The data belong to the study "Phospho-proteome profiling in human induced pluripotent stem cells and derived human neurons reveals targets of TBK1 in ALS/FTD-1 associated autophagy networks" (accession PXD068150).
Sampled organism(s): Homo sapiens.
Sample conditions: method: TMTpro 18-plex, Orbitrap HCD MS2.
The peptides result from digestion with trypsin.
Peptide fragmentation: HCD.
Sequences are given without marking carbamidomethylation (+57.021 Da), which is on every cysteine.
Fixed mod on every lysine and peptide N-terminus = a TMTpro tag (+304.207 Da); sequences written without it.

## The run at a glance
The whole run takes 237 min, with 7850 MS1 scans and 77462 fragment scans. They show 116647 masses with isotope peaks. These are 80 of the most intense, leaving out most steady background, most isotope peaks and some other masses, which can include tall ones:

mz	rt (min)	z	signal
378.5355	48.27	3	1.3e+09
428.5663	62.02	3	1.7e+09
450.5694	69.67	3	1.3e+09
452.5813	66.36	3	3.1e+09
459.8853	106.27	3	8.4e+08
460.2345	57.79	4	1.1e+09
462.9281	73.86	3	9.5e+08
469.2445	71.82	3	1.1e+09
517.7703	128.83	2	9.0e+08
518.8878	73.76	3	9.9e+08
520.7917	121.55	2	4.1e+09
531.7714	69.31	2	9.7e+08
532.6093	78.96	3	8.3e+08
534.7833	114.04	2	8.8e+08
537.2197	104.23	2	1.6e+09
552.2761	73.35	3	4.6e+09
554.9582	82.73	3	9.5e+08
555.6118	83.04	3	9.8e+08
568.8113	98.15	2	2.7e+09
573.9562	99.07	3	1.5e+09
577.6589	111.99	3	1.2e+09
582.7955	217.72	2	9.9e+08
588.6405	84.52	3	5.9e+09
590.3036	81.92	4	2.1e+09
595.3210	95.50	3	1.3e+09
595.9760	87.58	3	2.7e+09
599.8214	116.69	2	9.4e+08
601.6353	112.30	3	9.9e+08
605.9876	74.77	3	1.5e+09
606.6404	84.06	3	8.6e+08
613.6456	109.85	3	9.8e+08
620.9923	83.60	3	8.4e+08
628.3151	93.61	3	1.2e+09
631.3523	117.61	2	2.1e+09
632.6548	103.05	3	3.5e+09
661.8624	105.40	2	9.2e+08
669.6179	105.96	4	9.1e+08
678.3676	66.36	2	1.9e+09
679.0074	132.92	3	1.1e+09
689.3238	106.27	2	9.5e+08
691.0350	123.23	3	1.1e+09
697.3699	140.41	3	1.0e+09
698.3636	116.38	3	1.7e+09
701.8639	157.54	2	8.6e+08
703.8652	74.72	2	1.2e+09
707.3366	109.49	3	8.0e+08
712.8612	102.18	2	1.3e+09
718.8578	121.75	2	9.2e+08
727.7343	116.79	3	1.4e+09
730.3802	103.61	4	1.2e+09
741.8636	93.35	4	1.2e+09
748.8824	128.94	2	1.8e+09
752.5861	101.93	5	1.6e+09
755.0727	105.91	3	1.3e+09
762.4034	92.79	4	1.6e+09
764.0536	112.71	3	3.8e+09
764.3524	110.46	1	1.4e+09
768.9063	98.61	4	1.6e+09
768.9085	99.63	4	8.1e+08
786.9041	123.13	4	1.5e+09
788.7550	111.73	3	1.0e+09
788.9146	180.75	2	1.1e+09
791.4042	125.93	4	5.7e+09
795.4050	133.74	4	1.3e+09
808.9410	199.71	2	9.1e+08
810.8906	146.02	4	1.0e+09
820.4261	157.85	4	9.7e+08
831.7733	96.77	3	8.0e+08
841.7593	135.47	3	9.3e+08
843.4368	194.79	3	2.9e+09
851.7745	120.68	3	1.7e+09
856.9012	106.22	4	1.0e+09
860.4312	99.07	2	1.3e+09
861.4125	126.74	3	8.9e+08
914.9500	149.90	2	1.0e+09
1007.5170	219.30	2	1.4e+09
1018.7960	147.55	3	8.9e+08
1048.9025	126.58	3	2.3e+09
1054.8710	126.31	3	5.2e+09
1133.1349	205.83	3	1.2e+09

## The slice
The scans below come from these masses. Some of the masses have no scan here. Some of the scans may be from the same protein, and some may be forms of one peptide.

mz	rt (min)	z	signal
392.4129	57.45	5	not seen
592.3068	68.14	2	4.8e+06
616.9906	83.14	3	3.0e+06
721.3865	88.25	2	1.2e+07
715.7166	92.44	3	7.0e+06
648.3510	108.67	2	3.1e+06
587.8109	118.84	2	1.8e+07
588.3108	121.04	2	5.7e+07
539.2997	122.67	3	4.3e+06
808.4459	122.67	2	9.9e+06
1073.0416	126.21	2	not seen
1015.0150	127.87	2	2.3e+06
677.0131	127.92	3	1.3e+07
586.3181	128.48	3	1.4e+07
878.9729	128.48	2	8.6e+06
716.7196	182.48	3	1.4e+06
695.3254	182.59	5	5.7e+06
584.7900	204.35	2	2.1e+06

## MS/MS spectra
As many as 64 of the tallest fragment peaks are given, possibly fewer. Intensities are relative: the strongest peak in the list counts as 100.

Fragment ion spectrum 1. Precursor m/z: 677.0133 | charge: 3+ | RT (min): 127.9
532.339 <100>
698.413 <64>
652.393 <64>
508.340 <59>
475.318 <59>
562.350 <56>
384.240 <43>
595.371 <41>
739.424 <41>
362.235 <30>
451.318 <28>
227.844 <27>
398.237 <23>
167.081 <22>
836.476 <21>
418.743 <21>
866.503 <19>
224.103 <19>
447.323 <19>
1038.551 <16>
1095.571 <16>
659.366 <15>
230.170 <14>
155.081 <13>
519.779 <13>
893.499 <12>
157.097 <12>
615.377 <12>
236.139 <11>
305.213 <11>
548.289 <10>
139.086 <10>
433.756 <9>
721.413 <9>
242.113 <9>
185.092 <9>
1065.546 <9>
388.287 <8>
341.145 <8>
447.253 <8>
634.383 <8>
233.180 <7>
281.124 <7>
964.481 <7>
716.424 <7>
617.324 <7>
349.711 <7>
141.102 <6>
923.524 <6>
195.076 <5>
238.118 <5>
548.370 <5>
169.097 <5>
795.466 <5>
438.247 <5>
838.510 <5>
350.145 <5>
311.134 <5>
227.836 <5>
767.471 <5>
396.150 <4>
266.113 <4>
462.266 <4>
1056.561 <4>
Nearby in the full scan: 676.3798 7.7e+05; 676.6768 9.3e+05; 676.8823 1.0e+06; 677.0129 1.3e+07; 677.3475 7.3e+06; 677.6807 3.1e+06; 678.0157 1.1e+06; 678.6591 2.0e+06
Labelled peaks: 141.102 (internal-PA-CO) | 155.081 (internal-GP) | 157.097 (internal-PS-CO) | 167.081 (internal-PS-H2O) | 169.097 (internal-PA) | 185.092 (internal-PS) | 224.103 (internal-GPS-H2O) | 242.113 (internal-GPS) | 305.213 (tag ion) | 341.145 (internal-PAGD) | 362.235 (b1+) | 418.743 (y6++) | 438.247 (y7-H2O++) | 447.253 (y7++) | 447.323 (a2+) | 451.318 (y1+) | 475.318 (b2+) | 508.340 (y2+) | 532.339 (b3+) | 595.371 (y3+) | 617.324 (y11++) | 634.383 (y4-H2O+) | 652.393 (y4+) | 698.413 (b5-H3PO4+) | 721.413 (y5-H2O+) | 739.424 (y5+) | 795.466 (b6-H3PO4+) | 836.476 (y6+) | 866.503 (b7-H3PO4+) | 893.499 (y7+) | 923.524 (b8-H3PO4+) | 964.481 (b7+) | 1038.551 (b9-H3PO4+) | 1065.546 (y9+) | 1095.571 (b10-H3PO4+)
Best match: GLGPS(+79.97)PAGDGPSGSGK
Estimated confidence: 99%
Source protein: Bcl2-associated agonist of cell death (BAD, Q92934)

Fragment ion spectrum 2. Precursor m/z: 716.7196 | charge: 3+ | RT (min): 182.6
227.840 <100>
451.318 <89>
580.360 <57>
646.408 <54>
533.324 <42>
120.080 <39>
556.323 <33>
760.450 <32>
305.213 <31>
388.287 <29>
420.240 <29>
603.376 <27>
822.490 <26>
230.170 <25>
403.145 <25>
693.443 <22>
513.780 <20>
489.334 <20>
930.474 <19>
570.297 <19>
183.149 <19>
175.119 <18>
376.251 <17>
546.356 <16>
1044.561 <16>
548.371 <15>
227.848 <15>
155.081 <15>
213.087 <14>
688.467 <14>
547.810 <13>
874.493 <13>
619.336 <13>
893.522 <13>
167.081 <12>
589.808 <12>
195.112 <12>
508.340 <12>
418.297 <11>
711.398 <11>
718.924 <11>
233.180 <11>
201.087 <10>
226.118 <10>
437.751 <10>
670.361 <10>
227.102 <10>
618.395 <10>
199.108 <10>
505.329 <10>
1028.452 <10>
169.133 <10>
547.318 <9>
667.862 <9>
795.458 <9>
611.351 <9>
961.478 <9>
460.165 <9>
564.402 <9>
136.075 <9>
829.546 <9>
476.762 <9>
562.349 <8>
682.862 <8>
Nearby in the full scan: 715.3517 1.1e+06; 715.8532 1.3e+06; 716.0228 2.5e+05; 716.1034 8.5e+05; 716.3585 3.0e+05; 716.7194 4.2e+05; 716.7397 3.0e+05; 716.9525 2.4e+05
Labelled peaks: 305.213 (tag ion) | 420.240 (b1+) | 451.318 (y1+) | 505.329 (a2+) | 533.324 (b2+) | 562.349 (y2-H2O+) | 580.360 (y2+) | 646.408 (b3+) | 693.443 (y3+) | 760.450 (b4+) | 822.490 (y4+) | 874.493 (b5+) | 893.522 (y5+) | 1044.561 (b7-H3PO4+)
Best match: DIINNTS(+79.97)LAELEK
Estimated confidence: 60%
Not ruled out: DIINNT(+79.97)SLAELEK (prob. 40%)
The fragments leave the site open.
Source protein: Poly(A)-specific ribonuclease PARN (PARN, O95453)

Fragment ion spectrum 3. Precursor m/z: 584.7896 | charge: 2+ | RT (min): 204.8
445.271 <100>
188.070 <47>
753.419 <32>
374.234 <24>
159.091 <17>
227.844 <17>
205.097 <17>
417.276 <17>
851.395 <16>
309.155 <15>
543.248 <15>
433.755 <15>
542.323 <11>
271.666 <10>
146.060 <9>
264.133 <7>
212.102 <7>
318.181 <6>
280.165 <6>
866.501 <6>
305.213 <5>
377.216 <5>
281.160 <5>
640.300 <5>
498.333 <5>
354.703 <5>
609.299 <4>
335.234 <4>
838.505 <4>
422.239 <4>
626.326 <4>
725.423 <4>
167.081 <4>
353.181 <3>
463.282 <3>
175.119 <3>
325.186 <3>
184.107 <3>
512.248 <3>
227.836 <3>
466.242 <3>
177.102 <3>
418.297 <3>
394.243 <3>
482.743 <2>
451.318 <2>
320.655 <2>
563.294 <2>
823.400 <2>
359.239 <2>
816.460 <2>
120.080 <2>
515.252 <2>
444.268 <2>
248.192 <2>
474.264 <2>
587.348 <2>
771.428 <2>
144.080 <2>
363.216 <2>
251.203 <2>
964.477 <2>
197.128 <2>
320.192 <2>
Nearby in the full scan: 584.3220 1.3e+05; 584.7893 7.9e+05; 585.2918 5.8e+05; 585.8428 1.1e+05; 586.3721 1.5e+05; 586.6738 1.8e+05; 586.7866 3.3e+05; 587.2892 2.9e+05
Labelled peaks: 159.091 (imm W) | 184.107 (internal-PN-CO) | 205.097 (y1+) | 212.102 (internal-PN) | 305.213 (tag ion) | 309.155 (internal-PPN) | 318.181 (y2+) | 325.186 (internal-PNL) | 422.239 (internal-PPNL) | 445.271 (b2-H3PO4+) | 512.248 (y4-NH3+) | 515.252 (a2+) | 542.323 (b3-H3PO4+) | 543.248 (b2+) | 609.299 (y5-NH3+) | 626.326 (y5+) | 640.300 (b3+) | 753.419 (b5-H3PO4+) | 823.400 (a5+) | 851.395 (b5+) | 866.501 (b6-H3PO4+) | 964.477 (b6+)
Best match: S(+79.97)APPNLW
Estimated confidence: 98%
Source protein: Bcl2-associated agonist of cell death (BAD, Q92934)

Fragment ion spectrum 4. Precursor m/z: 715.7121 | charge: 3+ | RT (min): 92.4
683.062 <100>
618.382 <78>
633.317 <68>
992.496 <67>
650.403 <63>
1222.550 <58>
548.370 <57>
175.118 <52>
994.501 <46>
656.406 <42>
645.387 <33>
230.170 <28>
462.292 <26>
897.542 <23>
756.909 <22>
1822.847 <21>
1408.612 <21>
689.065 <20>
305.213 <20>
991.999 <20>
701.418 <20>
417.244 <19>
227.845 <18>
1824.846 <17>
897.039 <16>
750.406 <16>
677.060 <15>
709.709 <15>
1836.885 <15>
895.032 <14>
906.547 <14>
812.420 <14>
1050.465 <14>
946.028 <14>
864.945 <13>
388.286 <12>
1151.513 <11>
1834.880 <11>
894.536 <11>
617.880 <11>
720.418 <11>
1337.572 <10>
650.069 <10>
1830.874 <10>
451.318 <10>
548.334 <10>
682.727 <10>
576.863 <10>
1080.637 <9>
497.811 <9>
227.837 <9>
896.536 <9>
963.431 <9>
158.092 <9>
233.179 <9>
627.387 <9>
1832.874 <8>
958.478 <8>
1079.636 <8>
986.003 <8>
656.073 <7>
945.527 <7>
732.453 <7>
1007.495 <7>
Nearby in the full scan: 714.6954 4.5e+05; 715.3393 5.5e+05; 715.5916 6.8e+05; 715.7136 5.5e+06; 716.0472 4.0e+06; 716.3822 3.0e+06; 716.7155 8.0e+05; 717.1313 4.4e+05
Labelled peaks: 158.092 (y1-NH3+) | 175.118 (y1+) | 305.213 (tag ion) | 417.244 (y3+) | 462.292 (b3++) | 497.811 (b4++) | 548.334 (b5++) | 633.317 (y5+) | 709.709 (precursor-H2O+++) | 756.909 (b9++) | 864.945 (b11++) | 906.547 (b3-NH3+) | 963.431 (y8+) | 986.003 (b13++) | 1050.465 (y9+) | 1151.513 (y10+) | 1222.550 (y11+) | 1337.572 (y12+) | 1408.612 (y13+)
Best match: KADATSSQDSELER
Estimated confidence: 99%
Source protein: Protein phosphatase EYA3 (EYA3, Q99504)

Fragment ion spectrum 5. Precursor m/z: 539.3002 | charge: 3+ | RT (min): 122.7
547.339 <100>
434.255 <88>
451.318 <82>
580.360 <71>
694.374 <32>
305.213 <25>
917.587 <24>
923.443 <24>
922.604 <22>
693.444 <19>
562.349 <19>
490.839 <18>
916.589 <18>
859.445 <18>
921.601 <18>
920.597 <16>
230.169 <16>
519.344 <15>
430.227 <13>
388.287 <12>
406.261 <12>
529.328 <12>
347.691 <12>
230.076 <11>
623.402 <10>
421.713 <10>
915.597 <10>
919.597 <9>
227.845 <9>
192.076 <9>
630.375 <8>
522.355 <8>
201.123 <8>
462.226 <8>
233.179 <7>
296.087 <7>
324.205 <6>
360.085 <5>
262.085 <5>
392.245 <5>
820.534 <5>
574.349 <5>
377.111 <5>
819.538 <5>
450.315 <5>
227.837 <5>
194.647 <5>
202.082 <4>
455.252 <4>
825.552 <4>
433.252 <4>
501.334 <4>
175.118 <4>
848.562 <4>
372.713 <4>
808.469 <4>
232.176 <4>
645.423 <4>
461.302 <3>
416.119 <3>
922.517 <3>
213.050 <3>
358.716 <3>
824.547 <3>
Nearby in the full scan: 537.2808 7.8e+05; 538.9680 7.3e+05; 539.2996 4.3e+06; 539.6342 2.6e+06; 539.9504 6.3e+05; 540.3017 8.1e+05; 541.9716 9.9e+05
Labelled peaks: 202.082 (internal-ND-CO) | 230.076 (internal-ND) | 262.085 (internal-M(+15.99)N) | 305.213 (tag ion) | 377.111 (internal-M(+15.99)ND) | 406.261 (a1+) | 434.255 (b1+) | 451.318 (y1+) | 519.344 (a2+) | 529.328 (b2-H2O+) | 547.339 (b2+) | 562.349 (y2-H2O+) | 580.360 (y2+) | 630.375 (b3-CH4SO+) | 693.444 (y3+) | 694.374 (b3+) | 808.469 (y4+) | 859.445 (b5-CH4SO+) | 922.517 (y5+) | 923.443 (b5+)
Best match: EIM(+15.99)NDLEK
Estimated confidence: 99%
Source protein: DNA mismatch repair protein Msh2 (MSH2, P43246)

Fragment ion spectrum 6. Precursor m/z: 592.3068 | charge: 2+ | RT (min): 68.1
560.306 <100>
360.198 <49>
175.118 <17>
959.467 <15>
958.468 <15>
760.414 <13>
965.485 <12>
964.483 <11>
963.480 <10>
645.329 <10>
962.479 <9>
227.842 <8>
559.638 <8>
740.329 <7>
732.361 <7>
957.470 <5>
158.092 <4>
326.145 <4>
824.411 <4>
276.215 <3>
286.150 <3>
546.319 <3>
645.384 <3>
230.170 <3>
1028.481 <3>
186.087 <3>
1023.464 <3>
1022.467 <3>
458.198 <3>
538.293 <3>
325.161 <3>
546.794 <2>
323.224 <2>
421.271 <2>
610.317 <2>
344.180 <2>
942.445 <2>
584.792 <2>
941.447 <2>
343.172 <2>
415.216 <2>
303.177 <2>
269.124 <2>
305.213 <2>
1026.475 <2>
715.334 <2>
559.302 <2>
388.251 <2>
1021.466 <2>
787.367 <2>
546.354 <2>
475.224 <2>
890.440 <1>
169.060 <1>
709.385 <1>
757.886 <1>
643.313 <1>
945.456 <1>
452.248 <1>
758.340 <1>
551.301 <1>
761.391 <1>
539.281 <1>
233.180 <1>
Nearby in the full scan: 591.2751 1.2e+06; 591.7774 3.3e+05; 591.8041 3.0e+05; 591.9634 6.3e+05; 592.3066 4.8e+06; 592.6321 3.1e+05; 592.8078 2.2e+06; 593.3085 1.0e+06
Labelled peaks: 158.092 (y1-NH3+) | 175.118 (y1+) | 286.150 (y2-NH3+) | 303.177 (y2+) | 305.213 (tag ion) | 343.172 (y3-NH3+) | 360.198 (y3+) | 452.248 (b1+) | 458.198 (y4-NH3+) | 475.224 (y4+) | 539.281 (b2+) | 546.319 (b3-CH4SO+) | 560.306 (precursor-CH4SO++) | 610.317 (b3+) | 645.329 (y6+) | 645.384 (b4-CH4SO+) | 709.385 (b4+) | 715.334 (y7-NH3+) | 732.361 (y7+) | 760.414 (b5-CH4SO+) | 824.411 (b5+)
Best match: M(+15.99)SAVDGQR
Estimated confidence: 99%
Source protein: DNA mismatch repair protein Msh2 (MSH2, P43246)

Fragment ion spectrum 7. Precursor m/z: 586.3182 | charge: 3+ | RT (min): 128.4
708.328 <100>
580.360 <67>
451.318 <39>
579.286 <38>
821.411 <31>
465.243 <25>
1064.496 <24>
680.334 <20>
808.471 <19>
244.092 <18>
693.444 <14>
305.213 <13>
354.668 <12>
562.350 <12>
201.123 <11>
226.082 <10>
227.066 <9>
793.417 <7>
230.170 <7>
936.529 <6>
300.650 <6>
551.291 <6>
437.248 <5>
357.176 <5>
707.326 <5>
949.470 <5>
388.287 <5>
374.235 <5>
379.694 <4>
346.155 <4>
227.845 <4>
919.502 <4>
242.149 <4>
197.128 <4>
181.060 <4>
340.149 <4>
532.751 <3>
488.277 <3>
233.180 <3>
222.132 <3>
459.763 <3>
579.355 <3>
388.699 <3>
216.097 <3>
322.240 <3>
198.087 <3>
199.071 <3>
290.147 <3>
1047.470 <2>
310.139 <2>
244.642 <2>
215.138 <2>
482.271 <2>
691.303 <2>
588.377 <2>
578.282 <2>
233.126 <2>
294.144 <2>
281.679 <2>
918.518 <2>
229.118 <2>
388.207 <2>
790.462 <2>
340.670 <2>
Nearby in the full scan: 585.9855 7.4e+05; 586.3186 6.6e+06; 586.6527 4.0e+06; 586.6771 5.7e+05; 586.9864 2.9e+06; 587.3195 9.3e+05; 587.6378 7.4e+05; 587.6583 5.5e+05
Labelled peaks: 201.123 (internal-DI-CO) | 216.097 (internal-NE-CO) | 226.082 (internal-NE-H2O) | 229.118 (internal-DI) | 242.149 (internal-LQ) | 244.092 (internal-NE) | 281.679 (y2-H2O++) | 305.213 (tag ion) | 357.176 (internal-NEL) | 437.248 (a1+) | 451.318 (y1+) | 459.763 (y5-H2O++) | 465.243 (b1+) | 551.291 (a2+) | 562.350 (y2-H2O+) | 579.286 (b2+) | 580.360 (y2+) | 680.334 (a3+) | 691.303 (b3-NH3+) | 693.444 (y3+) | 708.328 (b3+) | 790.462 (y4-H2O+) | 793.417 (a4+) | 808.471 (y4+) | 821.411 (b4+) | 918.518 (y5-H2O+) | 919.502 (y5-NH3+) | 936.529 (y5+) | 949.470 (b5+) | 1047.470 (b6-NH3+) | 1064.496 (b6+)
Best match: CNELQDIEK
Estimated confidence: 99%
Source protein: SWI/SNF-related matrix-associated actin-dependent regulator of chromatin subfamily A member 5 (SMARCA5, O60264) (or a close relative)

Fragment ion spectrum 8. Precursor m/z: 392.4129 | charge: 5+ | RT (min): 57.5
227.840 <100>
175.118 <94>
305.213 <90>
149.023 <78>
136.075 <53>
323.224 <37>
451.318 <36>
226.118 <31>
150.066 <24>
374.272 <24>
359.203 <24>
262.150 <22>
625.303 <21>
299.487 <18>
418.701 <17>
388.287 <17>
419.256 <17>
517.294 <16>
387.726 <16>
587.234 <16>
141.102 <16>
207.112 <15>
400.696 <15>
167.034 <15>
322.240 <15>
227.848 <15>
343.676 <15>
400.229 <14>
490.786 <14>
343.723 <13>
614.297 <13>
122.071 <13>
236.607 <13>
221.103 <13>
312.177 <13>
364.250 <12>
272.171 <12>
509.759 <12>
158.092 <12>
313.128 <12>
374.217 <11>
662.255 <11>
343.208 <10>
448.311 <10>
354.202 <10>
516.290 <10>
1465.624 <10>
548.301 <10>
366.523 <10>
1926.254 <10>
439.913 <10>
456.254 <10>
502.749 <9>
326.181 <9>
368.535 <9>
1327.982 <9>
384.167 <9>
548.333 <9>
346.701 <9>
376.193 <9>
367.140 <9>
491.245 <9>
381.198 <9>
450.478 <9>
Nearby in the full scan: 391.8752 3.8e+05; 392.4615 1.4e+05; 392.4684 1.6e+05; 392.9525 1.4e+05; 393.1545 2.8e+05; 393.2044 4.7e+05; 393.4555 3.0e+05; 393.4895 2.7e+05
Labelled peaks: 158.092 (y1-NH3+) | 175.118 (y1+) | 262.150 (y2+) | 305.213 (tag ion) | 381.198 (y3-H2O+) | 400.696 (b4++) | 419.256 (b1+) | 548.301 (b2+) | 625.303 (y5+)
Best match: NEHDKTPEHSR
Estimated confidence: 85%
Source protein: Paired amphipathic helix protein Sin3b (SIN3B, O75182)

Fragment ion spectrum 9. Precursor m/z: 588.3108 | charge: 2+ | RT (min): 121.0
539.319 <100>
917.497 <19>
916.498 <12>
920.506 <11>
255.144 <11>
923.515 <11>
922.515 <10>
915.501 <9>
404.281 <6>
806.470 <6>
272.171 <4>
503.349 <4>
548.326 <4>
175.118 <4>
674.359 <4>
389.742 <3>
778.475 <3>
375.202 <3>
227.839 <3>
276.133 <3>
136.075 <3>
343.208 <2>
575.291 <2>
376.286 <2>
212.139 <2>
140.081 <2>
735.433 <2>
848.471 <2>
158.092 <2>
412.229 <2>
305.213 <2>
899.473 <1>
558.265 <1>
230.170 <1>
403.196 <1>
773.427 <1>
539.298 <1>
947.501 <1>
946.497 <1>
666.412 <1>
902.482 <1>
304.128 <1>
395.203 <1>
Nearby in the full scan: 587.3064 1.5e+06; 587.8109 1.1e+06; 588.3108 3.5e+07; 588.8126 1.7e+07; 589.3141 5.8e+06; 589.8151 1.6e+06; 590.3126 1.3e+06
Labelled peaks: 136.075 (imm Y) | 158.092 (y1-NH3+) | 175.118 (y1+) | 255.144 (y2-NH3+) | 272.171 (y2+) | 305.213 (tag ion) | 343.208 (y3+) | 376.286 (a1+) | 404.281 (b1+) | 412.229 (y4-H3PO4+) | 503.349 (b2+) | 539.319 (precursor-H3PO4++) | 575.291 (y5-H3PO4+) | 666.412 (b3+) | 674.359 (y6-H3PO4+) | 735.433 (b4-H3PO4+) | 806.470 (b5-H3PO4+)
Best match: VVYS(+79.97)APR
Estimated confidence: 99%
Source protein: Claudin-3 (CLDN3, O15551)

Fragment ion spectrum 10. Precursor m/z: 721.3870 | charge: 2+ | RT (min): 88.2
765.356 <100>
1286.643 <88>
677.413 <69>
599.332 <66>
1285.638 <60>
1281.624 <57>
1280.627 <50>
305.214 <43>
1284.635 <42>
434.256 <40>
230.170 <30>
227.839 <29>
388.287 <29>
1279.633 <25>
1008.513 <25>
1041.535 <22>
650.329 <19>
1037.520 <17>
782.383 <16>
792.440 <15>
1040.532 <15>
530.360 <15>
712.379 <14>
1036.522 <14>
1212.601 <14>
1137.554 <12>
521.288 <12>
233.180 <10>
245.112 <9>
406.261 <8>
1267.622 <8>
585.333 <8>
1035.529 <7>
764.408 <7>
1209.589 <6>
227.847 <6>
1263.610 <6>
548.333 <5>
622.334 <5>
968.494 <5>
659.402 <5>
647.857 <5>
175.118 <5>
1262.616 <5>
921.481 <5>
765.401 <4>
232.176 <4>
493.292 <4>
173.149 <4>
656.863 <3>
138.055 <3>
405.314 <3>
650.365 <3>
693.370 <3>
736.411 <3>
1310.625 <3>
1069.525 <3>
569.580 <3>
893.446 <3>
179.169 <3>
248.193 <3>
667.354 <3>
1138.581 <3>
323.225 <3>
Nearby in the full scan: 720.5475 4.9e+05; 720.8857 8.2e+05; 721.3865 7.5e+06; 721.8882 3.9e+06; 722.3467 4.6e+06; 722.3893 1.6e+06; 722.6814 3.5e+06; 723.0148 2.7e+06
Labelled peaks: -
Best match: unassigned

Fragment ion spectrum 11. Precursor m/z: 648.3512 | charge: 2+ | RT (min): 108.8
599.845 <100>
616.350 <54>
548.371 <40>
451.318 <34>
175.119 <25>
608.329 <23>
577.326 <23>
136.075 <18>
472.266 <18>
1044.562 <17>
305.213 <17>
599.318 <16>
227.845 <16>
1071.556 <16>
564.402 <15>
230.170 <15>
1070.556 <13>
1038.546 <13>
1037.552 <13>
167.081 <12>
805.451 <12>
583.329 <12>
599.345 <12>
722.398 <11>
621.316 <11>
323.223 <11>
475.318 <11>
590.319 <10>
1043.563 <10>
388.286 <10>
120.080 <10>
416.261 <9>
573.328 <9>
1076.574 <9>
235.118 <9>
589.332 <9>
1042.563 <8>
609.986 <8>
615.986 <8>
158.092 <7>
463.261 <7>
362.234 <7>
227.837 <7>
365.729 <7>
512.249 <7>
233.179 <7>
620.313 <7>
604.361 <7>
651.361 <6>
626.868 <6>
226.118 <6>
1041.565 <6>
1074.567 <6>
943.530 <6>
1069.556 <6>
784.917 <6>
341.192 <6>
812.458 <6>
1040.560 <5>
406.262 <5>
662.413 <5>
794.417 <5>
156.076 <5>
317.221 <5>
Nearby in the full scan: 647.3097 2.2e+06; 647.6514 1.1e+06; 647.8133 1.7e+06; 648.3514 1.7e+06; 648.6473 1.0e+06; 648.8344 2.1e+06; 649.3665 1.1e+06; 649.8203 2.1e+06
Labelled peaks: 158.092 (y1-NH3+) | 175.119 (y1+) | 305.213 (tag ion) | 362.234 (b1+) | 475.318 (b2+) | 604.361 (b3+) | 616.350 (precursor-CH4SO++)
Best match: GLEIEM(+15.99)QR
Estimated confidence: 90%
Source protein: Polycystin-2 (PKD2, Q13563)

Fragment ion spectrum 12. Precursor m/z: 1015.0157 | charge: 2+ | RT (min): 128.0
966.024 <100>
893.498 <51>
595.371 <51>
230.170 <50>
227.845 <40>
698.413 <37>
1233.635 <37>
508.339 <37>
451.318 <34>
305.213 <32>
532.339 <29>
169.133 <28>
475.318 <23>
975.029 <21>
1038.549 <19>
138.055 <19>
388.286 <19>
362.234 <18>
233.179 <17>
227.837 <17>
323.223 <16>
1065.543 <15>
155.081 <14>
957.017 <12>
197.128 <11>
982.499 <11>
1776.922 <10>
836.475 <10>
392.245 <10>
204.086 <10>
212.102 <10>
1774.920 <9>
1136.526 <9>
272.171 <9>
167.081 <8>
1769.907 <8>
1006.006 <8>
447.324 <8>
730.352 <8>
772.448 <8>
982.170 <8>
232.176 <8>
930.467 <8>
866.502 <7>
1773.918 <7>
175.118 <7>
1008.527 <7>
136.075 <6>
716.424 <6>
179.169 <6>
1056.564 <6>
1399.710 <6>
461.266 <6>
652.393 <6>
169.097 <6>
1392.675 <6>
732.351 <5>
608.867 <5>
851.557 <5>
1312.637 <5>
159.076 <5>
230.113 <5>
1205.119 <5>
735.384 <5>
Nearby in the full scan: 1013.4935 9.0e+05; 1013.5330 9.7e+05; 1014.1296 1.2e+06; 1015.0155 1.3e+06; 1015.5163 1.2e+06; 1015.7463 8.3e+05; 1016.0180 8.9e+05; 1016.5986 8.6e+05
Same neutral mass as scan 1, at another charge and at about the same time. The peaks in common include that scan's b3+, y1+, y2+, y3+, y4+, y6+, y7+ and y9+.
Labelled peaks: 155.081 (internal-GP) | 169.097 (internal-PA) | 305.213 (tag ion) | 362.234 (b1+) | 447.324 (a2+) | 451.318 (y1+) | 475.318 (b2+) | 508.339 (y2+) | 532.339 (b3+) | 595.371 (y3+) | 652.393 (y4+) | 698.413 (b5-H3PO4+) | 836.475 (y6+) | 866.502 (b7-H3PO4+) | 893.498 (y7+) | 966.024 (precursor-H3PO4++) | 1006.006 (precursor-H2O++) | 1008.527 (y8+) | 1038.549 (b9-H3PO4+) | 1065.543 (y9+) | 1136.526 (b9+) | 1233.635 (y11+) | 1399.710 (y13-H3PO4+)
Best match: GLGPS(+79.97)PAGDGPSGSGK
Estimated confidence: 99%
Source protein: Bcl2-associated agonist of cell death (BAD, Q92934)

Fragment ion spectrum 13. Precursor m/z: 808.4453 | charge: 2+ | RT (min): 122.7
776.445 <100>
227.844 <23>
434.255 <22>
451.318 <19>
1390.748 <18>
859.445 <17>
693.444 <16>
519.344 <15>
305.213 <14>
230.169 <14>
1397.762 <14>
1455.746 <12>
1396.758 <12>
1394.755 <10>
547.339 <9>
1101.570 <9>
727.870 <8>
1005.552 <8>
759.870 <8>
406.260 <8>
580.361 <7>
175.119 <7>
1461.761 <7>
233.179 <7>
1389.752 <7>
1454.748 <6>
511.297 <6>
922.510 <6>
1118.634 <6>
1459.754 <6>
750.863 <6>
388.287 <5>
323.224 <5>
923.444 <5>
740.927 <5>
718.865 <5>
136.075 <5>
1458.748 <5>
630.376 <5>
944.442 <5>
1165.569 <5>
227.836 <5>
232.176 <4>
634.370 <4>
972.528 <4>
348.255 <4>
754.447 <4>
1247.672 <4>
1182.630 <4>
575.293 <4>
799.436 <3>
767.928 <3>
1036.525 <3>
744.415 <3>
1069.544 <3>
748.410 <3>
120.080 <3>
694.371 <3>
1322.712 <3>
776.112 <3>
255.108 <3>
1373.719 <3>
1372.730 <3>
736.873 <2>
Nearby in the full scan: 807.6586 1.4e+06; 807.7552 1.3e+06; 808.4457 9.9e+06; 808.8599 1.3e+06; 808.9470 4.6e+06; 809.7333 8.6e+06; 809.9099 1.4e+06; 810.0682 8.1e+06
The same neutral mass as scan 5, in a different charge state and at about the same time. Shared peaks include scan 5's b1+, b2+, b3+, b5+, y1+, y2+, y3+ and y5+.
Labelled peaks: 305.213 (tag ion) | 406.260 (a1+) | 434.255 (b1+) | 451.318 (y1+) | 519.344 (a2+) | 547.339 (b2+) | 580.361 (y2+) | 630.376 (b3-CH4SO+) | 693.444 (y3+) | 694.371 (b3+) | 744.415 (b4-CH4SO+) | 776.445 (precursor-CH4SO++) | 799.436 (precursor-H2O++) | 859.445 (b5-CH4SO+) | 922.510 (y5+) | 923.444 (b5+) | 972.528 (b6-CH4SO+) | 1005.552 (y6-CH4SO+) | 1036.525 (b6+) | 1069.544 (y6+) | 1101.570 (b7-CH4SO+) | 1118.634 (y7-CH4SO+) | 1165.569 (b7+) | 1182.630 (y7+)
Best match: EIM(+15.99)NDLEK
Estimated confidence: 98%
Source protein: DNA mismatch repair protein Msh2 (MSH2, P43246)

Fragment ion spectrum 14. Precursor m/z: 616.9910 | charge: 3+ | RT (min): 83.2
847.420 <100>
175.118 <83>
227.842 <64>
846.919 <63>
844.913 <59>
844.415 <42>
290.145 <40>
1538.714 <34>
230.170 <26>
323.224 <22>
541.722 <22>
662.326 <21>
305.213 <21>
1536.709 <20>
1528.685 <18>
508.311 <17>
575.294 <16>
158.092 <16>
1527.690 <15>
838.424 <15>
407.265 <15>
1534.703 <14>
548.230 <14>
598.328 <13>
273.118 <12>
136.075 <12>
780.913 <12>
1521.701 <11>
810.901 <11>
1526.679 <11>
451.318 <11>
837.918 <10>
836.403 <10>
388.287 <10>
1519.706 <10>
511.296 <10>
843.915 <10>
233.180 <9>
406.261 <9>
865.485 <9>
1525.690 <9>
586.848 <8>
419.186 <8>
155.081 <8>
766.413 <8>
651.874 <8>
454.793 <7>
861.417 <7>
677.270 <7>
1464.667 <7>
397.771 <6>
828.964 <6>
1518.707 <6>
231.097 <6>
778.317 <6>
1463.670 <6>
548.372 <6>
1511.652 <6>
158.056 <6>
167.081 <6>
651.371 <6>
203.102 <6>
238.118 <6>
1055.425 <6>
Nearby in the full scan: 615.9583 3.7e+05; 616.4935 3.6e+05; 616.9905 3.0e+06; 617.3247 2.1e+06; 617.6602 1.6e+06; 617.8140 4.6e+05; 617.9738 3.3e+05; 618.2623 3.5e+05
Labelled peaks: 136.075 (imm Y) | 158.092 (y1-NH3+) | 175.118 (y1+) | 273.118 (y2-NH3+) | 290.145 (y2+) | 305.213 (tag ion) | 397.771 (b2++) | 419.186 (y3+) | 454.793 (b3++) | 548.230 (y4+) | 586.848 (b5++) | 651.371 (b6++) | 651.874 (b6++ M+1) | 677.270 (y5+) | 778.317 (y6+) | 837.918 (b9++) | 838.424 (b9++ M+1) | 1055.425 (y8+)
Best match: GKNYTEEEDR
Estimated confidence: 99%
Source protein: SWI/SNF-related matrix-associated actin-dependent regulator of chromatin subfamily A member 5 (SMARCA5, O60264) (or a close relative)

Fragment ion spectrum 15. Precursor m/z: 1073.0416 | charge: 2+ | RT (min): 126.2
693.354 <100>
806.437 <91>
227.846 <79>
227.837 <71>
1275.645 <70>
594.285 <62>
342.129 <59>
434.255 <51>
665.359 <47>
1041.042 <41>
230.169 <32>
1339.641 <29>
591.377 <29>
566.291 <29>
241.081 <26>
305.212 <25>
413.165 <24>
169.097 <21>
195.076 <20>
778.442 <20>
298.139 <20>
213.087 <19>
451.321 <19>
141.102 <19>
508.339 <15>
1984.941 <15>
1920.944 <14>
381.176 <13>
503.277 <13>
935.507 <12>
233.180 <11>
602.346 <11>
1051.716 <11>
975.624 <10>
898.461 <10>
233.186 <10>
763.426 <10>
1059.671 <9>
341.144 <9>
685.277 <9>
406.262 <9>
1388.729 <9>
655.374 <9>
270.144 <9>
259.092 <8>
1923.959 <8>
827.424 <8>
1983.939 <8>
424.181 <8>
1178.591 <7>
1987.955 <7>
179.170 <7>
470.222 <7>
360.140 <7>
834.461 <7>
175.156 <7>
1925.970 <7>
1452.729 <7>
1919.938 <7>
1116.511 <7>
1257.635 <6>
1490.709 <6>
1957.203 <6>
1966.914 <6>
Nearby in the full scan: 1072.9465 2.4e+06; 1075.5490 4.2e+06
Labelled peaks: 305.212 (tag ion) | 341.144 (internal-PGGE) | 406.262 (a1+) | 434.255 (b1+) | 451.321 (y1+) | 508.339 (y2+) | 566.291 (a2+) | 591.377 (y3-CH4SO+) | 594.285 (b2+) | 655.374 (y3+) | 665.359 (a3+) | 693.354 (b3+) | 763.426 (y5-CH4SO+) | 778.442 (a4+) | 806.437 (b4+) | 827.424 (y5+) | 834.461 (y6-CH4SO+) | 898.461 (y6+) | 935.507 (y7-CH4SO+) | 1041.042 (precursor-CH4SO++) | 1178.591 (y10-CH4SO+) | 1275.645 (y11-CH4SO+) | 1339.641 (y11+) | 1388.729 (y12-CH4SO+) | 1452.729 (y12+) | 1490.709 (b12+)
Best match: ECVLPGGETAGDM(+15.99)GK
Estimated confidence: 99%
Source protein: DNA mismatch repair protein Msh2 (MSH2, P43246)

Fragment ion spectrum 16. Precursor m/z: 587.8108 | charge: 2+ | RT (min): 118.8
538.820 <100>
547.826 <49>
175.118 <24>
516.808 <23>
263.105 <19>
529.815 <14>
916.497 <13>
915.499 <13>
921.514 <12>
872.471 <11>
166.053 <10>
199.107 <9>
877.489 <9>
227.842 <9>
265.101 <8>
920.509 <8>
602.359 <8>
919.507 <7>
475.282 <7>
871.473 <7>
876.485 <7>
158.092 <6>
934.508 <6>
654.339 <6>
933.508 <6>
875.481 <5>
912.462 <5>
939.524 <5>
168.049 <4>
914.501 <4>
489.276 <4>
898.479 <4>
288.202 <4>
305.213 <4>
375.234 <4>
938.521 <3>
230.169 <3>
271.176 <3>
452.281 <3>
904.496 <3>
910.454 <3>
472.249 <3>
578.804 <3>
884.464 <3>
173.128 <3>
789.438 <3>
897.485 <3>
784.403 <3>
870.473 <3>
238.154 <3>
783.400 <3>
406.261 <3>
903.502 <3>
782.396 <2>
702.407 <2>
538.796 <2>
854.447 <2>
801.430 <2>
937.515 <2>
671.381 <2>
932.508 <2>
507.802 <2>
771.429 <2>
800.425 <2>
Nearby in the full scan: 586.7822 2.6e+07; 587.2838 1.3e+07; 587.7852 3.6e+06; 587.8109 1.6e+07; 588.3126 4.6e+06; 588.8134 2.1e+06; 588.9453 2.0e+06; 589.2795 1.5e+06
Labelled peaks: 158.092 (y1-NH3+) | 175.118 (y1+) | 271.176 (y2-NH3+) | 288.202 (y2+) | 305.213 (tag ion) | 375.234 (y3+) | 406.261 (b1+) | 472.249 (y4-NH3+) | 475.282 (b2-H3PO4+) | 489.276 (y4+) | 538.820 (precursor-H3PO4++) | 578.804 (precursor-H2O++) | 602.359 (y5+) | 671.381 (y6-H3PO4+) | 702.407 (b4-H3PO4+) | 789.438 (b5-H3PO4+)
Best match: TS(+79.97)INSLR
Estimated confidence: 98%
Source protein: Junctophilin-3 (JPH3, Q8WXH2)

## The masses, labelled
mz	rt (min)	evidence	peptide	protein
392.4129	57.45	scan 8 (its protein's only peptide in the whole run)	NEHDKTPEHSR	SIN3B (rests on one peptide)
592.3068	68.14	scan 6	M(+15.99)SAVDGQR	MSH2
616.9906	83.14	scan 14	GKNYTEEEDR	SMARCA5 (or a close relative)
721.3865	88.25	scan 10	unassigned	-
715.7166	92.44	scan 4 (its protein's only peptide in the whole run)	KADATSSQDSELER	EYA3 (rests on one peptide)
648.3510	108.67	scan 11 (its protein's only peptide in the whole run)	GLEIEM(+15.99)QR	PKD2 (rests on one peptide)
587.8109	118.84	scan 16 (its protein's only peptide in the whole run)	TS(+79.97)INSLR	JPH3 (rests on one peptide)
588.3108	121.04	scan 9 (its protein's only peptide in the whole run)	VVYS(+79.97)APR	CLDN3 (rests on one peptide)
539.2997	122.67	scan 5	EIM(+15.99)NDLEK	MSH2
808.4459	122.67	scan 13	EIM(+15.99)NDLEK	MSH2
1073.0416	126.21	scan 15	ECVLPGGETAGDM(+15.99)GK	MSH2
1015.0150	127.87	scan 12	GLGPS(+79.97)PAGDGPSGSGK	BAD
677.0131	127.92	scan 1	GLGPS(+79.97)PAGDGPSGSGK	BAD
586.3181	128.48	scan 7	CNELQDIEK	SMARCA5 (or a close relative)
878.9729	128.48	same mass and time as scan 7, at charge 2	CNELQDIEK	SMARCA5 (or a close relative)
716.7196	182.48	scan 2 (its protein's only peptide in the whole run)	DIINNTS(+79.97)LAELEK (site uncertain)	PARN (rests on one peptide)
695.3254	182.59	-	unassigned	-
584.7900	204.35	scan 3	S(+79.97)APPNLW	BAD

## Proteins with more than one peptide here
- Scans 1, 3 and 12: 2 peptides of Bcl2-associated agonist of cell death (BAD, Q92934). These scans cover residues 21-36 and 99-105 of its 168 residues.
- Scans 5, 6, 13 and 15: 3 peptides of DNA mismatch repair protein Msh2 (MSH2, P43246). These scans cover residues 152-159, 198-212 and 483-490 of its 934 residues.
- Scans 7 and 14: 2 peptides of SWI/SNF-related matrix-associated actin-dependent regulator of chromatin subfamily A member 5 (SMARCA5, O60264). These scans cover residues 891-899 and 944-953 of its 1052 residues. Each could also come from a close relative.